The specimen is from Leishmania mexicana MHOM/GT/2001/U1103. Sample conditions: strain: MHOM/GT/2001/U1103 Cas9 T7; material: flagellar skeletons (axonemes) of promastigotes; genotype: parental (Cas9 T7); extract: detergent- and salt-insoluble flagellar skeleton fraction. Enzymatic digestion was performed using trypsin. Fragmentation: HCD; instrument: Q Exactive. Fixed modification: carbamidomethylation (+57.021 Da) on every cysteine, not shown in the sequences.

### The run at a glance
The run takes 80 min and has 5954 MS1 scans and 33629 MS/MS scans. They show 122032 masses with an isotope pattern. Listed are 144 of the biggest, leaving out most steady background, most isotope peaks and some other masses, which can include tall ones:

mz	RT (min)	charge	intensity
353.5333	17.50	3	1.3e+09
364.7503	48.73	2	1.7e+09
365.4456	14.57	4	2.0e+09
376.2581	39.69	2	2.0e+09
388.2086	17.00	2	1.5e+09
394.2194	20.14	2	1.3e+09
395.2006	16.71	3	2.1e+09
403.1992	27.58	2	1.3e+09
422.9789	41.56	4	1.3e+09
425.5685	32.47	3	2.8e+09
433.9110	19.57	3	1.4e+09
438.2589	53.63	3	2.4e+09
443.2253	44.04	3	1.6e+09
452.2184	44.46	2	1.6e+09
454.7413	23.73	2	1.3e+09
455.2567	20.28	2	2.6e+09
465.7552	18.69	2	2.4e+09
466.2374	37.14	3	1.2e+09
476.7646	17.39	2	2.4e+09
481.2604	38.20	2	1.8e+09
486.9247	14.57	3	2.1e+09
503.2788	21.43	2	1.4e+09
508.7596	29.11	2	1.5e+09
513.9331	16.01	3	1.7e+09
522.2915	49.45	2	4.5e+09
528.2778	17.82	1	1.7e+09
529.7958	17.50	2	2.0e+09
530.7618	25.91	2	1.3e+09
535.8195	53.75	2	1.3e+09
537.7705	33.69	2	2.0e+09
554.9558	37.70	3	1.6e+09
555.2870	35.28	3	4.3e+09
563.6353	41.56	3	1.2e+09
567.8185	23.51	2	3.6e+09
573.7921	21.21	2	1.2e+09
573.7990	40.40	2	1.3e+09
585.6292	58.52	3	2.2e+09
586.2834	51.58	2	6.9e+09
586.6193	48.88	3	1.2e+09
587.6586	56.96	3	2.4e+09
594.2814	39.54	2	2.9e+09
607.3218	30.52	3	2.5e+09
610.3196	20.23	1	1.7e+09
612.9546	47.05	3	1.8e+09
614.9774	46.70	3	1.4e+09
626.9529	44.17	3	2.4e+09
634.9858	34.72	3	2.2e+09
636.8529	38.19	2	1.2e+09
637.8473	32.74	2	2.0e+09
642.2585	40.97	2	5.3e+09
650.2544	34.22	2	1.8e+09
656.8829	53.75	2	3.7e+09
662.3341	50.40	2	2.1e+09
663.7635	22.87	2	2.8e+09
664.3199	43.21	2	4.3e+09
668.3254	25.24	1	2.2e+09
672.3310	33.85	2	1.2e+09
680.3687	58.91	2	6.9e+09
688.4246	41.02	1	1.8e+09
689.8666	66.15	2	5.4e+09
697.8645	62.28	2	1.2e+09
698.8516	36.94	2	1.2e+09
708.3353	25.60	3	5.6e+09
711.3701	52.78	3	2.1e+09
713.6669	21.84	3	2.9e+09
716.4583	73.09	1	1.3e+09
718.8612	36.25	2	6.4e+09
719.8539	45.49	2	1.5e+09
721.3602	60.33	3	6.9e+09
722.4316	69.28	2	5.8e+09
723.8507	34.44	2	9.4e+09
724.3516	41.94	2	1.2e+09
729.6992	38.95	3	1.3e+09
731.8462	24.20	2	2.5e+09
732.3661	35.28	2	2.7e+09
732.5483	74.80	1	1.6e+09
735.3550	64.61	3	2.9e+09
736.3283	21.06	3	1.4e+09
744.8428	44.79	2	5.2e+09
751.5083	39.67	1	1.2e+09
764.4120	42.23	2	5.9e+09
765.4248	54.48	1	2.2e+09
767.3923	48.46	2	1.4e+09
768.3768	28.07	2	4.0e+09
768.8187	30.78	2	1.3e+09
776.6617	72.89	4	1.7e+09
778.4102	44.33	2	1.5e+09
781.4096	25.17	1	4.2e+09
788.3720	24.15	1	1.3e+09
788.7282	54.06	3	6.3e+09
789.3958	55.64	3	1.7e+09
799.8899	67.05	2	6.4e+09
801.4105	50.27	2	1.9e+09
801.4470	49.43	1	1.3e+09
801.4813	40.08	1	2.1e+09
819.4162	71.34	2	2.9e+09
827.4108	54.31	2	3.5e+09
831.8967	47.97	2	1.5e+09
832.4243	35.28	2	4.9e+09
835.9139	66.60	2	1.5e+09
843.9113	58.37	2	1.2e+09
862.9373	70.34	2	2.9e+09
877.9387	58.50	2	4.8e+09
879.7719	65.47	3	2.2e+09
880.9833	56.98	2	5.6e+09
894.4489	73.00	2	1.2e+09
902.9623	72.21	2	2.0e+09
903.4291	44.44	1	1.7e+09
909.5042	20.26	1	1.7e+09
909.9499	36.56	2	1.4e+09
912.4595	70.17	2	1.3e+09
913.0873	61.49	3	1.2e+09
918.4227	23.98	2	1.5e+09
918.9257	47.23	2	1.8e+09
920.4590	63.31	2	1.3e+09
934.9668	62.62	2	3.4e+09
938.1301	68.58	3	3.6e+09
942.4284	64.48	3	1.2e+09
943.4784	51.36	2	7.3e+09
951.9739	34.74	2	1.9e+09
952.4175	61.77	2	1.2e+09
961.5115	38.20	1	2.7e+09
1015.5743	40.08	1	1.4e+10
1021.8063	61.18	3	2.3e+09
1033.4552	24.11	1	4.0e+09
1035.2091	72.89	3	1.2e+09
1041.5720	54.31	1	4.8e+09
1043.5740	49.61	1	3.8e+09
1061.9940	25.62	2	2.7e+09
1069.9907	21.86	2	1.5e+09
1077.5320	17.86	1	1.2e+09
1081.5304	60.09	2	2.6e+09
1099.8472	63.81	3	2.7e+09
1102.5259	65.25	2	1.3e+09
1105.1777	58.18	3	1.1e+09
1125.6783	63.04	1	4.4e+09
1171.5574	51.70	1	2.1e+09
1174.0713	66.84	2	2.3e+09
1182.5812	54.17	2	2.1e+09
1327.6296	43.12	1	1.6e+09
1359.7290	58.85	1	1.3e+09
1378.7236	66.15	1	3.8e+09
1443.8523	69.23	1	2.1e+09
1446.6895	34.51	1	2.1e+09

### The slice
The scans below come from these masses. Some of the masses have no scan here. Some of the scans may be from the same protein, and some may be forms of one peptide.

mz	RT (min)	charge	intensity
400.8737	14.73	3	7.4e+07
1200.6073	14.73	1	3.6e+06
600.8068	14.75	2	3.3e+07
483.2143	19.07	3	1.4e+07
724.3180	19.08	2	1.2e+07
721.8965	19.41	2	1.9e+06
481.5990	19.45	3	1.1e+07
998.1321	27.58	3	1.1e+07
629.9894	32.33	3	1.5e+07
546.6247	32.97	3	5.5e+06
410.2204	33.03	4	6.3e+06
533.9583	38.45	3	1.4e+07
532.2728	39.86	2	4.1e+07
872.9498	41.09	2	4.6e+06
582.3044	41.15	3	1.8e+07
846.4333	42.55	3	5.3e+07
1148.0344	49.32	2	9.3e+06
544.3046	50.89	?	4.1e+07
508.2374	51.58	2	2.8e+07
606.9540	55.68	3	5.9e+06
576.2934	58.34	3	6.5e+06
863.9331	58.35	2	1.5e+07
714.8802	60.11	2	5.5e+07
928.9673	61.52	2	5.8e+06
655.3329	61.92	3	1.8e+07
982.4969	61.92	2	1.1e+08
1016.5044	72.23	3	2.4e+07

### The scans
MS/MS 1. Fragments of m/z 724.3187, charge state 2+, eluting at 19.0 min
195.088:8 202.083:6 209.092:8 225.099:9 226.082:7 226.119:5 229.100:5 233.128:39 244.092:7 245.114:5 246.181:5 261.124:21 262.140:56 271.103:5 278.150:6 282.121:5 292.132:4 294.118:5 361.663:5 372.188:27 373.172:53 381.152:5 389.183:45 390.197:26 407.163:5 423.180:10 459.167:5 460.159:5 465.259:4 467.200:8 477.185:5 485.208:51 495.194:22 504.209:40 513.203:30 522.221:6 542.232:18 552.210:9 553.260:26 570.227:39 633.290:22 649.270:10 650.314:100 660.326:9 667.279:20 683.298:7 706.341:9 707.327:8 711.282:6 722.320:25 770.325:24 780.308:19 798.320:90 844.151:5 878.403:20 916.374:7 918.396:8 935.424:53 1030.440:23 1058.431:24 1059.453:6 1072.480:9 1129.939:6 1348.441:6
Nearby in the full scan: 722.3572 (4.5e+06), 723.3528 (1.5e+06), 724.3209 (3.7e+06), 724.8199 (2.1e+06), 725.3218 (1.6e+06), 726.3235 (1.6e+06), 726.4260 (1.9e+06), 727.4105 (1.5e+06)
Assignment: SGGSSHGPMPYQDK, high, 99%
From: Cytochrome-c oxidase (LMXM_36_0480, E9ASG5)
Identified fragments: 195.088 = HG internal, 202.083 = b3, 225.099 = SH internal, 229.100 = PM internal, 233.128 = PY-CO internal, 244.092 = QD internal, 245.114 = y2-NH3, 261.124 = PY internal, 262.140 = y2, 271.103 = b4-H2O, 282.121 = SHG internal, 372.188 = y3-H2O, 373.172 = y3-NH3, 389.183 = PYQ internal, 390.197 = y3, 423.180 = HGPM internal, 485.208 = a6, 495.194 = b6-H2O, 504.209 = PYQD internal, 513.203 = b6, 542.232 = a7, 552.210 = b7-H2O, 553.260 = y4, 570.227 = b7, 633.290 = y5-NH3, 649.270 = b8-H2O, 650.314 = y5, 667.279 = b8, 770.325 = a9, 780.308 = b9-H2O, 798.320 = b9, 878.403 = y7, 918.396 = y8-NH3, 935.424 = y8, 1030.440 = a11, 1058.431 = b11, 1072.480 = y9

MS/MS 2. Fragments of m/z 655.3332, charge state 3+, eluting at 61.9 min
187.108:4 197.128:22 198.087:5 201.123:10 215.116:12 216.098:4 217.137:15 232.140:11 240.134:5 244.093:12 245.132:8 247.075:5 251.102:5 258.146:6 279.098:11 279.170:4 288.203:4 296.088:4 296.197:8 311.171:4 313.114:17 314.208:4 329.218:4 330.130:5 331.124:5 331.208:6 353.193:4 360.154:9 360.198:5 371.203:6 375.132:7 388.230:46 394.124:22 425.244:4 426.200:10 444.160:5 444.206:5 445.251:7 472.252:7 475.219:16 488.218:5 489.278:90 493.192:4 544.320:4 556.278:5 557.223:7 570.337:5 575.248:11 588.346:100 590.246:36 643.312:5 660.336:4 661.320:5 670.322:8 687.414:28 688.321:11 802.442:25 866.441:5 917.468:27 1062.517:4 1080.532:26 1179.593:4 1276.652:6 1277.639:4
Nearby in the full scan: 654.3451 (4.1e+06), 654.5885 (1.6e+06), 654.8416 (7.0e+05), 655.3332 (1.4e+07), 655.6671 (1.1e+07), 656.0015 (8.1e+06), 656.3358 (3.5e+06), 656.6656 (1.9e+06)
Assignment: LMDQSLPVYDDVVTGVGR, high, 99%
From: Cytochrome-c oxidase (LMXM_36_0480, E9ASG5)
Identified fragments: 197.128 = PV internal, 198.087 = QS-H2O internal, 201.123 = SL internal, 215.116 = y2-NH3, 216.098 = QS internal, 217.137 = a2, 232.140 = y2, 240.134 = VTG-H2O internal, 244.093 = DQ internal, 245.132 = b2, 247.075 = MD internal, 251.102 = YD-CO internal, 258.146 = VTG internal, 279.098 = YD internal, 313.114 = DQS-H2O internal, 330.130 = DDV internal, 331.124 = DQS internal, 331.208 = y3, 371.203 = y4-NH3, 375.132 = MDQ internal, 388.230 = y4, 394.124 = YDD internal, 444.206 = DQSL internal, 472.252 = y5-NH3, 475.219 = PVYD internal, 488.218 = b4, 489.278 = y5, 493.192 = VYDD internal, 570.337 = y6-H2O, 575.248 = b5, 588.346 = y6, 590.246 = PVYDD internal, 670.322 = b6-H2O, 687.414 = y7, 802.442 = y8, 866.441 = b8-H2O, 917.468 = y9, 1062.517 = y10-H2O, 1080.532 = y10, 1179.593 = y11, 1276.652 = y12

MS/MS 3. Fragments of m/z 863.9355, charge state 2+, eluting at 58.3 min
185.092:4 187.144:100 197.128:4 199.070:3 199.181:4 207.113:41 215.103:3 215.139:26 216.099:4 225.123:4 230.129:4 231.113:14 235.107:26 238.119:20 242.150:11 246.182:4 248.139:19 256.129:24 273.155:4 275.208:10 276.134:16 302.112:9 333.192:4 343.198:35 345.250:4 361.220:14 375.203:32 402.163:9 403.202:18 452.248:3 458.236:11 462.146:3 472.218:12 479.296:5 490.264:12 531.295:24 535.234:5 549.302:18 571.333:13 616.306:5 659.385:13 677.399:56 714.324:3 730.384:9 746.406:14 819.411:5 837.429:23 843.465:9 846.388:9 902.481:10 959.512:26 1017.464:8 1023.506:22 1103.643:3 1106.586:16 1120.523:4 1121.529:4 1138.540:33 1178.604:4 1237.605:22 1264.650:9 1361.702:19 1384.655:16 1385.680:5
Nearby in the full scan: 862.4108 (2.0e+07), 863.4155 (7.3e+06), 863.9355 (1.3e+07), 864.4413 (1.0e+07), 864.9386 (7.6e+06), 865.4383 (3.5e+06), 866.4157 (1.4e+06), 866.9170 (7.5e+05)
Assignment: SFMPSAFGGVSQADVVK, fairly high, 90%
From: Uncharacterized protein (LMXM_32_1780, E9B414)
Identified fragments: 207.113 = a2, 235.107 = b2, 246.182 = y2, 345.250 = y3, 746.406 = y7, 902.481 = y9, 959.512 = y10, 1106.586 = y11, 1264.650 = y13, 1361.702 = y14

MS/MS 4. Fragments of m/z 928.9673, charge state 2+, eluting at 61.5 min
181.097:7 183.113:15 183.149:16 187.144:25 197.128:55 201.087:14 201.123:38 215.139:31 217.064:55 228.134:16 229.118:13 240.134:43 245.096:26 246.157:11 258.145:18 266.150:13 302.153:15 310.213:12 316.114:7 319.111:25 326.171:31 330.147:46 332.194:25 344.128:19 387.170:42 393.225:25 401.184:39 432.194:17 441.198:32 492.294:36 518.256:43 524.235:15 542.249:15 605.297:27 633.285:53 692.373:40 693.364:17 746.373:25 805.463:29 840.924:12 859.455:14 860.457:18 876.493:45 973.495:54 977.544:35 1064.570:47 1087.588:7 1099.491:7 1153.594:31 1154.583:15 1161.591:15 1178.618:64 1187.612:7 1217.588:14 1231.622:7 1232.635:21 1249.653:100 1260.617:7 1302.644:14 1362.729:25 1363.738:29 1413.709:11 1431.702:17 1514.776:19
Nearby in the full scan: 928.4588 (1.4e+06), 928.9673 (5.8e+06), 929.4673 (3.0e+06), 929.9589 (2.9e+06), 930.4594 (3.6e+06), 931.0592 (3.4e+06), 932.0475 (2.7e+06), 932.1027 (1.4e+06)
Assignment: EVPVEDTLNLIDGEGQK selected as M+1, high, 99%
From: C2 domain-containing protein (LMXM_08_29_0380, E9AM41)
Identified fragments: 201.123 = a2, 229.118 = b2, 258.145 = y2-NH3, 326.171 = b3, 332.194 = y3, 441.198 = PVED internal, 518.256 = y5, 542.249 = PVEDT internal, 633.285 = y6, 746.373 = y7, 859.455 = y8, 860.457 = y8 isotope, 973.495 = y9, 1187.612 = y11, 1302.644 = y12, 1413.709 = y13-H2O, 1431.702 = y13

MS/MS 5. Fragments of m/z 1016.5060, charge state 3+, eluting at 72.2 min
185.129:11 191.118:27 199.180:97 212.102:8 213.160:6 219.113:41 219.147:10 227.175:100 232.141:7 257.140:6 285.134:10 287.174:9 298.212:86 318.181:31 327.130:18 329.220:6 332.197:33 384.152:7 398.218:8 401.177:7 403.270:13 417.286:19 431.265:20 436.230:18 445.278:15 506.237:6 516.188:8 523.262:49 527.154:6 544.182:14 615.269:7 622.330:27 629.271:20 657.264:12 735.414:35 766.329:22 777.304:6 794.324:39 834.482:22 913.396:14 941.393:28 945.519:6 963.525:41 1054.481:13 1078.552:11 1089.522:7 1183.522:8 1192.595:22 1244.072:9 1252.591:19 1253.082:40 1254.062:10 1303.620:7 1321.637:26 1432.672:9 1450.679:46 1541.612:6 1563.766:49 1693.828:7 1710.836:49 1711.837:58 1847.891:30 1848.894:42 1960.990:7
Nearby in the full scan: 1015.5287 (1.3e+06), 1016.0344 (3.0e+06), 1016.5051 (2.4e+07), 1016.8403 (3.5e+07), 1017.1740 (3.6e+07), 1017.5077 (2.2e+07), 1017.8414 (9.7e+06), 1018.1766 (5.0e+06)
Assignment: IIAFVPNDGCLHFIEENDEVLVSGFGR, high, 99%
From: Putative 40S ribosomal protein S23 (LMXM_21_1060, E9AV90)
Identified fragments: 185.129 = IA internal, 191.118 = AF-CO internal, 199.180 = a2, 212.102 = PN internal, 213.160 = VL internal, 219.113 = AF internal, 227.175 = b2, 232.141 = y2, 257.140 = HF-CO internal, 285.134 = HF internal, 298.212 = b3, 318.181 = AFV internal, 327.130 = PND internal, 332.197 = IAF internal, 384.152 = PNDG internal, 398.218 = LHF internal, 417.286 = a4, 431.265 = IAFV internal, 436.230 = y4, 445.278 = b4, 506.237 = y5-NH3, 523.262 = y5, 544.182 = PNDGC internal, 622.330 = y6, 657.264 = PNDGCL internal, 735.414 = y7, 834.482 = y8, 945.519 = y9-H2O, 963.525 = y9, 1078.552 = y10, 1089.522 = y19²⁺, 1192.595 = y11, 1244.072 = y22-NH3²⁺, 1303.620 = y12-H2O, 1321.637 = y12, 1432.672 = y13-H2O, 1450.679 = y13, 1563.766 = y14, 1710.836 = y15, 1711.837 = y15 isotope, 1847.891 = y16, 1848.894 = y16 isotope, 1960.990 = y17

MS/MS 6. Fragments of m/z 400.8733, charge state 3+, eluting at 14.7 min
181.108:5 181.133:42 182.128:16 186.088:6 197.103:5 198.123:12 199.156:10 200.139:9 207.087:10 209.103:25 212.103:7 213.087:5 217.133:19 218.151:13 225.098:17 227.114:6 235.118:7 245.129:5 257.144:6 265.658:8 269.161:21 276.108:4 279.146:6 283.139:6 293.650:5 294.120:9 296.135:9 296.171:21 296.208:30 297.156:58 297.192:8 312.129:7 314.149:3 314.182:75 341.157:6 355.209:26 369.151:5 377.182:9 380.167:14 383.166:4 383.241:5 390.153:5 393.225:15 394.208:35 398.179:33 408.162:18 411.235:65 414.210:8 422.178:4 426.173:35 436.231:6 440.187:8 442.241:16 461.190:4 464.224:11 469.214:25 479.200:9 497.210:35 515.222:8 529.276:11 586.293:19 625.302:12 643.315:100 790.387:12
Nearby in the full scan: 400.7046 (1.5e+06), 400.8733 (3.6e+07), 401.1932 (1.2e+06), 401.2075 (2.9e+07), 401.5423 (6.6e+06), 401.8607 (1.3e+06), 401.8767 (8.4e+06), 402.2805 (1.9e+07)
Assignment: KANPFGGSSHAK, fairly high, 90%
From: Putative 40S ribosomal protein S23 (LMXM_21_1060, E9AV90)
Identified fragments: 181.108 = HA-CO internal, 182.128 = b2-H2O, 186.088 = AN internal, 197.103 = SH-CO internal, 200.139 = b2, 207.087 = SH-H2O internal, 209.103 = HA internal, 212.103 = NP internal, 217.133 = PF-CO internal, 218.151 = y2, 225.098 = SH internal, 245.129 = PF internal, 283.139 = ANP internal, 293.650 = y6²⁺, 294.120 = SSH-H2O internal, 296.135 = SHA internal, 296.171 = b3-H2O, 297.156 = b3-NH3, 312.129 = SSH internal, 314.182 = b3, 355.209 = y3, 369.151 = GSSH internal, 383.166 = SSHA internal, 383.241 = a4, 393.225 = b4-H2O, 394.208 = b4-NH3, 411.235 = b4, 442.241 = y4, 529.276 = y5, 586.293 = y6, 625.302 = y7-H2O, 643.315 = y7, 790.387 = y8

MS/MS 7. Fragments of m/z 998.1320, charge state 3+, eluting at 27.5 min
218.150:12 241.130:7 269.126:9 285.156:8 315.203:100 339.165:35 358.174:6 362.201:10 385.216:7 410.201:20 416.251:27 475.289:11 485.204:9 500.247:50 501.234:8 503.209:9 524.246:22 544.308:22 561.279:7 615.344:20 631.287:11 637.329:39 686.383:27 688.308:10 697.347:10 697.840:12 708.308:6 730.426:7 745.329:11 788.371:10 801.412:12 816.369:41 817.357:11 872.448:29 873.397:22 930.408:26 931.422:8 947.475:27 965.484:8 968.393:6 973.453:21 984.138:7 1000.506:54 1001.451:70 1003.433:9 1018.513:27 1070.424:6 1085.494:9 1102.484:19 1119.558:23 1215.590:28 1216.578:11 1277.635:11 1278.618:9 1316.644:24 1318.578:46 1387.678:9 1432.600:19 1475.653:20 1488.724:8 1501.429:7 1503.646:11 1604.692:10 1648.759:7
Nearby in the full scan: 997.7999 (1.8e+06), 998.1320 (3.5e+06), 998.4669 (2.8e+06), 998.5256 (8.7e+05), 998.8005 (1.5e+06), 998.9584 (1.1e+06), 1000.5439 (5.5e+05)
Assignment: REVDMGGAGGATTDGGATATSQGAADAAGATPAK selected as M+1, high, 99%
From: C2 domain-containing protein (LMXM_08_29_0380, E9AM41)
Identified fragments: 218.150 = y2, 269.126 = b2-NH3, 315.203 = y3, 385.216 = b3, 416.251 = y4, 500.247 = b4, 544.308 = y6, 615.344 = y7, 631.287 = b5, 686.383 = y8, 688.308 = b6, 745.329 = b7, 788.371 = a8, 801.412 = y9, 816.369 = b8, 872.448 = y10, 873.397 = b9, 930.408 = b10, 973.453 = a11, 1000.506 = y12, 1001.451 = b11, 1102.484 = b12, 1215.590 = y14, 1316.644 = y15, 1318.578 = b14, 1387.678 = y16, 1432.600 = b16, 1475.653 = a17, 1488.724 = y17, 1503.646 = b17, 1604.692 = b18

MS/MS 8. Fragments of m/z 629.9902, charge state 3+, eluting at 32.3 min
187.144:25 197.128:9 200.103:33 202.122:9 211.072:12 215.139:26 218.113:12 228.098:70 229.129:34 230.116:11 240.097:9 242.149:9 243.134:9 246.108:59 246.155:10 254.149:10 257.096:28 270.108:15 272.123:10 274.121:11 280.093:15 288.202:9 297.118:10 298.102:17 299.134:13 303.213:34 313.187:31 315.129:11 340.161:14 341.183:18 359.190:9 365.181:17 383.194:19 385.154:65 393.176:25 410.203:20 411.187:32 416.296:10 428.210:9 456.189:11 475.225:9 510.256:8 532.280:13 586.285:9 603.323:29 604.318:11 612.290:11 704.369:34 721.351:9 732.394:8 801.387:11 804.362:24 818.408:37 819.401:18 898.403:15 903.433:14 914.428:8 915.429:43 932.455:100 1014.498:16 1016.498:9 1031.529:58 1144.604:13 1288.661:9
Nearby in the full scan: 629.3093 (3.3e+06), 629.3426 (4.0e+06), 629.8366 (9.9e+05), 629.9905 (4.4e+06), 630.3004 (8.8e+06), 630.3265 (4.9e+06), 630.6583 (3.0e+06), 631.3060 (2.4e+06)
Assignment: unidentified

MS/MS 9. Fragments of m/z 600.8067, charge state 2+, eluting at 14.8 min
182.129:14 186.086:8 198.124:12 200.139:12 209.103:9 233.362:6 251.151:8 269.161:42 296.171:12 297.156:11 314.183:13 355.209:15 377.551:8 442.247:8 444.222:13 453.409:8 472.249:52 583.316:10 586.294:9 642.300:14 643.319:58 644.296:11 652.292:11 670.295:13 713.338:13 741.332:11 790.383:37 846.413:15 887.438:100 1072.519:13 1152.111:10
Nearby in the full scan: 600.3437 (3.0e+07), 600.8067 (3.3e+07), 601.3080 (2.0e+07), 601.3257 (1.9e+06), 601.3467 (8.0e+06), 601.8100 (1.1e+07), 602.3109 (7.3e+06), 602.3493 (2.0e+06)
Same neutral mass as scan 6, at another charge and at about the same time. The peaks in common include scan 6's b2, b3, y3, y4, y6, y7 and y8.
Assignment: KANPFGGSSHAK, fairly high, 90%
From: Putative 40S ribosomal protein S23 (LMXM_21_1060, E9AV90)
Identified fragments: 182.129 = b2-H2O, 186.086 = AN internal, 200.139 = b2, 209.103 = HA internal, 296.171 = b3-H2O, 297.156 = b3-NH3, 314.183 = b3, 355.209 = y3, 442.247 = y4, 444.222 = y9²⁺, 586.294 = y6, 643.319 = y7, 790.383 = y8, 846.413 = b9, 887.438 = y9, 1072.519 = y11

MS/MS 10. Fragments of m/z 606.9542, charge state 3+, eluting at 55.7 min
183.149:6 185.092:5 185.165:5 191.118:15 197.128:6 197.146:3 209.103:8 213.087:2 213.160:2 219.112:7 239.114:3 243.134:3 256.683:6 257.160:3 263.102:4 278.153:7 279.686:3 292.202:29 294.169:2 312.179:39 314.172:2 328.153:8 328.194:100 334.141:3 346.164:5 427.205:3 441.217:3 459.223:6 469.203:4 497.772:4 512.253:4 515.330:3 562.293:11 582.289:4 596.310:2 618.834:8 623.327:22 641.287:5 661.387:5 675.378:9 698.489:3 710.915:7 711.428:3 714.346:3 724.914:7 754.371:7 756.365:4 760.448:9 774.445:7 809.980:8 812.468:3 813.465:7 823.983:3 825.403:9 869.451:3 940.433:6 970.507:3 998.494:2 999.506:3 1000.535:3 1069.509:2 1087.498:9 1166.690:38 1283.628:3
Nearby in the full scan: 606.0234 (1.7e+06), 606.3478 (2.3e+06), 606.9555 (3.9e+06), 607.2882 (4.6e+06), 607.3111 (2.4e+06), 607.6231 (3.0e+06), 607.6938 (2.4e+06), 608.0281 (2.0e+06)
Assignment: AFTTDPVFDAMPVDHR, high, 99%
From: C2 domain-containing protein (LMXM_08_29_0380, E9AM41)
Identified fragments: 191.118 = a2, 219.112 = b2, 294.169 = y2-H2O, 312.179 = y2, 334.141 = FDA internal, 427.205 = y3, 459.223 = DPVF internal, 623.327 = y5, 714.346 = b7-H2O, 754.371 = y6, 825.403 = y7, 940.433 = y8, 1087.498 = y9, 1283.628 = y11

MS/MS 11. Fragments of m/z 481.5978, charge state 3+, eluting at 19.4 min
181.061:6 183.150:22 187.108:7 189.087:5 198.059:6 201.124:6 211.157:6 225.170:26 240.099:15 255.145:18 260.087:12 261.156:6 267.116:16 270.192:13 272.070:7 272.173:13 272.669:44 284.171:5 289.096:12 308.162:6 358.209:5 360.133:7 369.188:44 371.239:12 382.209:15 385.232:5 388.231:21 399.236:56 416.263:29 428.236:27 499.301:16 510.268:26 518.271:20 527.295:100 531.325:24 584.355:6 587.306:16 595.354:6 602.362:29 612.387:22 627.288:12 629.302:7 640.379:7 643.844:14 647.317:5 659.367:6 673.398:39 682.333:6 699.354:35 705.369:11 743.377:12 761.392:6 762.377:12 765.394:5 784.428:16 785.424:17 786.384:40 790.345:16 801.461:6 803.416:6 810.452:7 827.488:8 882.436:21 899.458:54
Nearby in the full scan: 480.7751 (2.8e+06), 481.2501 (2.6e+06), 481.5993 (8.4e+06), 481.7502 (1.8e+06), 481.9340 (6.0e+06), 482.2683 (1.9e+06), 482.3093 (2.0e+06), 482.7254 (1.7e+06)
Assignment: RIEQLSGDVNRR, high, 99%
From: Uncharacterized protein (LMXM_24_1970, E9AX43)
Identified fragments: 201.124 = LS internal, 255.145 = b4-H2O²⁺, 260.087 = SGD internal, 270.192 = b2, 272.669 = y4²⁺, 371.239 = a3, 382.209 = b3-NH3, 399.236 = b3, 428.236 = y3-NH3, 499.301 = a4, 510.268 = b4-NH3, 527.295 = b4, 587.306 = y10²⁺, 612.387 = a5, 640.379 = b5, 643.844 = y11²⁺, 659.367 = y5, 699.354 = y6-NH3, 784.428 = b7, 786.384 = y7-NH3, 803.416 = y7, 882.436 = b8-NH3, 899.458 = b8

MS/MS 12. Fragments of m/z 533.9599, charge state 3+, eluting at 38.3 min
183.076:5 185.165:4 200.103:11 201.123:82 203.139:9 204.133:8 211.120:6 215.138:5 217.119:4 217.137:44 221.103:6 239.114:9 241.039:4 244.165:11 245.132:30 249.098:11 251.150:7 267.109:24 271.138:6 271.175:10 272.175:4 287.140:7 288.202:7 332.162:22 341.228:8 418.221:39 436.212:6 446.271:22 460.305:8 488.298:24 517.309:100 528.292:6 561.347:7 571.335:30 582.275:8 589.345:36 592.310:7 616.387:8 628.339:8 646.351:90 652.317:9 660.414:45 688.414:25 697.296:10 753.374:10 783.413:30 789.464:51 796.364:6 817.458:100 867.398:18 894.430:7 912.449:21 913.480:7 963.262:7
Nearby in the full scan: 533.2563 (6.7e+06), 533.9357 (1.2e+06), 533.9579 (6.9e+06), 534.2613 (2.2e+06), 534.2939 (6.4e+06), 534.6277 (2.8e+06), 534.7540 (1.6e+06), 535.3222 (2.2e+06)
Assignment: RALFTVEHEAASLR, high, 99%
From: C2 domain-containing protein (LMXM_08_29_0380, E9AM41)
Identified fragments: 201.123 = TV internal, 211.120 = b2-NH3, 239.114 = EH-CO internal, 249.098 = EH-H2O internal, 267.109 = EH internal, 271.175 = y2-NH3, 288.202 = y2, 341.228 = b3, 446.271 = y4, 460.305 = a4, 488.298 = b4, 517.309 = y5, 561.347 = a5, 571.335 = b5-H2O, 589.345 = b5, 628.339 = y6-H2O, 646.351 = y6, 660.414 = a6, 688.414 = b6, 783.413 = y7, 789.464 = a7, 817.458 = b7, 912.449 = y8

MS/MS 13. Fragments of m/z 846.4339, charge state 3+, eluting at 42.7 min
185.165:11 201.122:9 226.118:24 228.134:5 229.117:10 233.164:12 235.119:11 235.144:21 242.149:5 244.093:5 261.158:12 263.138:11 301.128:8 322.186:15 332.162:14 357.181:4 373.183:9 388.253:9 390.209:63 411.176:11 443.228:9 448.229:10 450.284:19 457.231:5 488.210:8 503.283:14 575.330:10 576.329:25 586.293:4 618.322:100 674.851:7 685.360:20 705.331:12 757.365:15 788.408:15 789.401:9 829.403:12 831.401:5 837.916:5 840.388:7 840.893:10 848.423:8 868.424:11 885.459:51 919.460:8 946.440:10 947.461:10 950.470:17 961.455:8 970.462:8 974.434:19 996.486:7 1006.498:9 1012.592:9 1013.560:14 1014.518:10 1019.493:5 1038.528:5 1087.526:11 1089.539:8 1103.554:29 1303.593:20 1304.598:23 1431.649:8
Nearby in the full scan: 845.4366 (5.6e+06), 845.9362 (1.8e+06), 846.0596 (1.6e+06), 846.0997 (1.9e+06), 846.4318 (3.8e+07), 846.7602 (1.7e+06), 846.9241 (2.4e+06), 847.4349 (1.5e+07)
Assignment: VYSVQPHNLNELQQPPDSWRK selected as M+2, fairly high, 85%
From: Cytochrome-c oxidase (LMXM_36_0480, E9ASG5)
Identified fragments: 235.144 = a2, 263.138 = b2, 332.162 = b3-H2O, 443.228 = y7²⁺, 576.329 = y4, 788.408 = y6, 868.424 = y7-NH3, 885.459 = y7, 996.486 = y8-NH3, 1038.528 = b9

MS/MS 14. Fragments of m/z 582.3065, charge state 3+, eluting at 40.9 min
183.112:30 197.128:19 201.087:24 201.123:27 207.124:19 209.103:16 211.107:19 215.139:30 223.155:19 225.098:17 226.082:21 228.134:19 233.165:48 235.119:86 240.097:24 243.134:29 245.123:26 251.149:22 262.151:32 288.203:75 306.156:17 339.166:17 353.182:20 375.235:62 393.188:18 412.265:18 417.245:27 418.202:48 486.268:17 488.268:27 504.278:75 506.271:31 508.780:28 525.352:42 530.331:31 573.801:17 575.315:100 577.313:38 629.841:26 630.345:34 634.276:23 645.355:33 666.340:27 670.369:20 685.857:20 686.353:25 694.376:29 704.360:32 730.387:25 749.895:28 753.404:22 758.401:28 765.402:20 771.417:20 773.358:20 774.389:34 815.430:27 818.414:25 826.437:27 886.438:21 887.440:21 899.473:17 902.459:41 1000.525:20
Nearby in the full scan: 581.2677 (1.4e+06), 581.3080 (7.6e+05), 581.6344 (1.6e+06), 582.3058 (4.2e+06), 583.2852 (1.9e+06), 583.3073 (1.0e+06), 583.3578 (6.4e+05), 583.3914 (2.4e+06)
Assignment: FLPHASLASNEAELSR selected as M+3, fairly high, 90%
From: Uncharacterized protein (LMXM_24_1970, E9AX43)
Identified fragments: 233.165 = a2, 245.123 = y2-NH3, 262.151 = y2, 306.156 = PHA internal, 375.235 = y3, 393.188 = PHAS internal, 486.268 = y4-H2O, 504.278 = y4, 506.271 = PHASL internal, 575.315 = y5, 577.313 = PHASLA internal, 686.353 = y6-H2O, 704.360 = y6

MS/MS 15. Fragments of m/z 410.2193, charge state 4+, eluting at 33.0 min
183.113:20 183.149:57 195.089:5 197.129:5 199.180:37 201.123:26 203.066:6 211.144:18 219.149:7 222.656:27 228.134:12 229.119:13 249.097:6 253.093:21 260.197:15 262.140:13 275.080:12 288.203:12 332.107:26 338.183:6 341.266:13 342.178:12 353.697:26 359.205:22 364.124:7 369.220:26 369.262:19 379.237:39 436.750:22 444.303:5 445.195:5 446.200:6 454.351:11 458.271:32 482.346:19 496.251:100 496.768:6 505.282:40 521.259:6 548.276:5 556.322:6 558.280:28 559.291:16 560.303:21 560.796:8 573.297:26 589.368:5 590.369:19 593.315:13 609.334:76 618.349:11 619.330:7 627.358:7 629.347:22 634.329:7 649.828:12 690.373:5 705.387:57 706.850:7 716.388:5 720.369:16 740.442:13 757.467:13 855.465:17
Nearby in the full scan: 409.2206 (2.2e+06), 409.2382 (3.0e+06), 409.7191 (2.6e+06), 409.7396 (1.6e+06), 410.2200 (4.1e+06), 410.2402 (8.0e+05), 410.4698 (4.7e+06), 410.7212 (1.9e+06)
Assignment: LLNCQHDLAELRR, fairly high, 90%
From: C2 domain-containing protein (LMXM_08_29_0380, E9AM41)
Identified fragments: 199.180 = a2, 222.656 = y3²⁺, 379.237 = y6²⁺, 436.750 = y7²⁺, 444.303 = y3, 496.768 = y8-NH3²⁺, 505.282 = y8²⁺, 556.322 = y4-NH3, 560.303 = y9-H2O²⁺, 560.796 = y9-NH3²⁺, 627.358 = y5-NH3, 740.442 = y6-NH3, 757.467 = y6, 855.465 = y7-NH3

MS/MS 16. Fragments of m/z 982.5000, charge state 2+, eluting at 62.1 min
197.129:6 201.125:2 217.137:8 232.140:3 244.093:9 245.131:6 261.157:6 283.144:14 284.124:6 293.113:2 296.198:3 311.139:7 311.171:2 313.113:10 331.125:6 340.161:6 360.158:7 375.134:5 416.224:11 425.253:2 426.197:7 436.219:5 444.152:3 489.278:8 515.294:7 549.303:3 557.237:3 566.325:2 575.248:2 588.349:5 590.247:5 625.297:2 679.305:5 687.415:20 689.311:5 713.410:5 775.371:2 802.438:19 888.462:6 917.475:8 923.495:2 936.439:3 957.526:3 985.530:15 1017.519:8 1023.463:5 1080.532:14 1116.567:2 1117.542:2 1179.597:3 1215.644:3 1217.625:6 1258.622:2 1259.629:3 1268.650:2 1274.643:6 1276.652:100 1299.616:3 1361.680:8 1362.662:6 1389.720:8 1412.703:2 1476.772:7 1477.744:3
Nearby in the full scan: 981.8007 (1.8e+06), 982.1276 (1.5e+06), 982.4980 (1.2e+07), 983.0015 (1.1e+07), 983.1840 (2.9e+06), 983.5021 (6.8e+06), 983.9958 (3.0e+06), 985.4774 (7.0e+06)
Same neutral mass as scan 2, in a different charge state and at about the same time. The peaks in common include scan 2's y5, y6, y7, y8, y9, y10, y11 and y12.
Assignment: LMDQSLPVYDDVVTGVGR, fairly high, 90%
From: Cytochrome-c oxidase (LMXM_36_0480, E9ASG5)
Identified fragments: 197.129 = PV internal, 201.125 = SL internal, 217.137 = a2, 232.140 = y2, 244.093 = DQ internal, 245.131 = b2, 313.113 = DQS-H2O internal, 331.125 = DQS internal, 360.158 = b3, 375.134 = MDQ internal, 489.278 = y5, 557.237 = b5-H2O, 575.248 = b5, 588.349 = y6, 590.247 = PVYDD internal, 687.415 = y7, 689.311 = PVYDDV internal, 802.438 = y8, 917.475 = y9, 1080.532 = y10, 1179.597 = y11, 1259.629 = y12-NH3, 1276.652 = y12, 1476.772 = y14

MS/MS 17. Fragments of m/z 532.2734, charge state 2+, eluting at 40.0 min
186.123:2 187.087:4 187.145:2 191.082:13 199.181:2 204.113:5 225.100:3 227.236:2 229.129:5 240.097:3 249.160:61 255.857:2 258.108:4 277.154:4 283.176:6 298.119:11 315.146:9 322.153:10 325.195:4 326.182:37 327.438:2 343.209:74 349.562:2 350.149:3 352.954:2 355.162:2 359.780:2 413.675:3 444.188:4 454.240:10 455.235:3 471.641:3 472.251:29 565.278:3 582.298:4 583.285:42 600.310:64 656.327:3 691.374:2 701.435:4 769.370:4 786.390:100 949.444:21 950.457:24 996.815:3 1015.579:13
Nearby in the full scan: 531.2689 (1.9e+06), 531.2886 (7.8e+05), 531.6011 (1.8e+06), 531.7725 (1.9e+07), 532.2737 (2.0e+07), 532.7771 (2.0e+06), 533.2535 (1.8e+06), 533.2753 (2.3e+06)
Assignment: LYWQEPAR selected as M+1, high, 99%
From: Cytochrome-c oxidase (LMXM_36_0480, E9ASG5)
Identified fragments: 229.129 = y2-NH3, 240.097 = QE-H2O internal, 249.160 = a2, 258.108 = QE internal, 277.154 = b2, 315.146 = WQ internal, 322.153 = YW-CO internal, 326.182 = y3-NH3, 343.209 = y3, 350.149 = YW internal, 355.162 = QEP internal, 444.188 = WQE internal, 454.240 = y4-H2O, 472.251 = y4, 582.298 = y5-H2O, 583.285 = y5-NH3, 600.310 = y5, 786.390 = y6, 949.444 = y7

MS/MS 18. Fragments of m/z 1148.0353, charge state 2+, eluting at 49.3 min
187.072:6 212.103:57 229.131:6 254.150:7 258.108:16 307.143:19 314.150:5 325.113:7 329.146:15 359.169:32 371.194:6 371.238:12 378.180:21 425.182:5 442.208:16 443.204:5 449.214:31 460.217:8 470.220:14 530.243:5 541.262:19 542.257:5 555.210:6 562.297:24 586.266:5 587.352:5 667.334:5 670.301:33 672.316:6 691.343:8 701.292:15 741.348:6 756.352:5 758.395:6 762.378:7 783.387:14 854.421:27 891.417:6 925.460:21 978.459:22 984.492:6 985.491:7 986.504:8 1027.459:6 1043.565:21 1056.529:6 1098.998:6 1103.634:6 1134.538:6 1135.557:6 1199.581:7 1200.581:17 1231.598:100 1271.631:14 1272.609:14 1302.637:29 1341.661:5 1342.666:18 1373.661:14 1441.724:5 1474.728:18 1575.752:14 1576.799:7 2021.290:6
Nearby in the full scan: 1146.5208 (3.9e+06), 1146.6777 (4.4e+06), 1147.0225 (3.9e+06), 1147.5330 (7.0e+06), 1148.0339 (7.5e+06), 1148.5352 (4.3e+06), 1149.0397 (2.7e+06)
Assignment: EGSSPNFTTAAPGVSEAELAACK selected as M+1, high, 98%
From: C2 domain-containing protein (LMXM_08_29_0380, E9AM41)
Identified fragments: 187.072 = b2, 254.150 = PGV internal, 307.143 = y2, 329.146 = GSSP internal, 359.169 = PNF internal, 378.180 = y3, 449.214 = y4, 460.217 = PNFT internal, 470.220 = PGVSE internal, 541.262 = PGVSEA internal, 555.210 = b6-NH3, 562.297 = y5, 691.343 = y6, 701.292 = b7-H2O, 762.378 = y7, 891.417 = y8, 978.459 = y9, 1134.538 = y11, 1231.598 = y12, 1302.637 = y13, 1373.661 = y14, 1474.728 = y15, 1575.752 = y16

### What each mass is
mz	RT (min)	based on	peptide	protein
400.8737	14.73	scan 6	KANPFGGSSHAK	Putative 40S ribosomal protein S23 (E9AV90)
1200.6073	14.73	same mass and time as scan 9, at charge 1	KANPFGGSSHAK	Putative 40S ribosomal protein S23 (E9AV90)
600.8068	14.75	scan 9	KANPFGGSSHAK	Putative 40S ribosomal protein S23 (E9AV90)
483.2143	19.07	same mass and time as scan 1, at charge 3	SGGSSHGPMPYQDK	Cytochrome-c oxidase (E9ASG5)
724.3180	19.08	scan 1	SGGSSHGPMPYQDK	Cytochrome-c oxidase (E9ASG5)
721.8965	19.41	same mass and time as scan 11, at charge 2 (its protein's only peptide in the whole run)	RIEQLSGDVNRR	Uncharacterized protein (E9AX43) (rests on one peptide)
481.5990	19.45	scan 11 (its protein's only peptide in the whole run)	RIEQLSGDVNRR	Uncharacterized protein (E9AX43) (rests on one peptide)
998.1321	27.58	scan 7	REVDMGGAGGATTDGGATATSQGAADAAGATPAK selected as M+1	C2 domain-containing protein (E9AM41)
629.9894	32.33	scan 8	unlabelled	-
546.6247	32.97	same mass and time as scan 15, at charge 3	LLNCQHDLAELRR	C2 domain-containing protein (E9AM41)
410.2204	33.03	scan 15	LLNCQHDLAELRR	C2 domain-containing protein (E9AM41)
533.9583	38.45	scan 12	RALFTVEHEAASLR	C2 domain-containing protein (E9AM41)
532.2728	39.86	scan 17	LYWQEPAR selected as M+1	Cytochrome-c oxidase (E9ASG5)
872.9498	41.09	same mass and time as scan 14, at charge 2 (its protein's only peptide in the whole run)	FLPHASLASNEAELSR selected as M+3	Uncharacterized protein (E9AX43) (rests on one peptide)
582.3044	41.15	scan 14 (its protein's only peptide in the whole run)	FLPHASLASNEAELSR selected as M+3	Uncharacterized protein (E9AX43) (rests on one peptide)
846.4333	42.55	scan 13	VYSVQPHNLNELQQPPDSWRK selected as M+2	Cytochrome-c oxidase (E9ASG5)
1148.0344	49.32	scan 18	EGSSPNFTTAAPGVSEAELAACK selected as M+1	C2 domain-containing protein (E9AM41)
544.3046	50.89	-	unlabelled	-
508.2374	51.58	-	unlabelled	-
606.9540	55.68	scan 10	AFTTDPVFDAMPVDHR	C2 domain-containing protein (E9AM41)
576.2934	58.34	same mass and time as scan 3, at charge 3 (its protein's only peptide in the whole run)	SFMPSAFGGVSQADVVK	Uncharacterized protein (E9B414) (rests on one peptide)
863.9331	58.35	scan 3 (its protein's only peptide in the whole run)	SFMPSAFGGVSQADVVK	Uncharacterized protein (E9B414) (rests on one peptide)
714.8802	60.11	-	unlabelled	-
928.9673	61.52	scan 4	EVPVEDTLNLIDGEGQK selected as M+1	C2 domain-containing protein (E9AM41)
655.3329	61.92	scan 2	LMDQSLPVYDDVVTGVGR	Cytochrome-c oxidase (E9ASG5)
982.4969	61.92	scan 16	LMDQSLPVYDDVVTGVGR	Cytochrome-c oxidase (E9ASG5)
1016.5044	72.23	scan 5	IIAFVPNDGCLHFIEENDEVLVSGFGR	Putative 40S ribosomal protein S23 (E9AV90)

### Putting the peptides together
- Scans 1, 2, 13, 16 and 17: 4 peptides of Cytochrome-c oxidase (LMXM_36_0480, E9ASG5). These scans cover residues 18-52 and 59-84 of its 225 residues.
- Scans 4, 7, 10, 12, 15 and 18: 6 peptides of C2 domain-containing protein (LMXM_08_29_0380, E9AM41). These scans cover residues 129-151, 342-355, 429-441, 512-545, 759-775 and 877-892 of its 964 residues.
- Scans 5, 6 and 9: 2 peptides of Putative 40S ribosomal protein S23 (LMXM_21_1060, E9AV90). These scans cover residues 37-48 and 81-107 of its 143 residues.
- Scans 11 and 14: 2 peptides of Uncharacterized protein (LMXM_24_1970, E9AX43). These scans cover residues 49-64 and 677-688 of its 758 residues.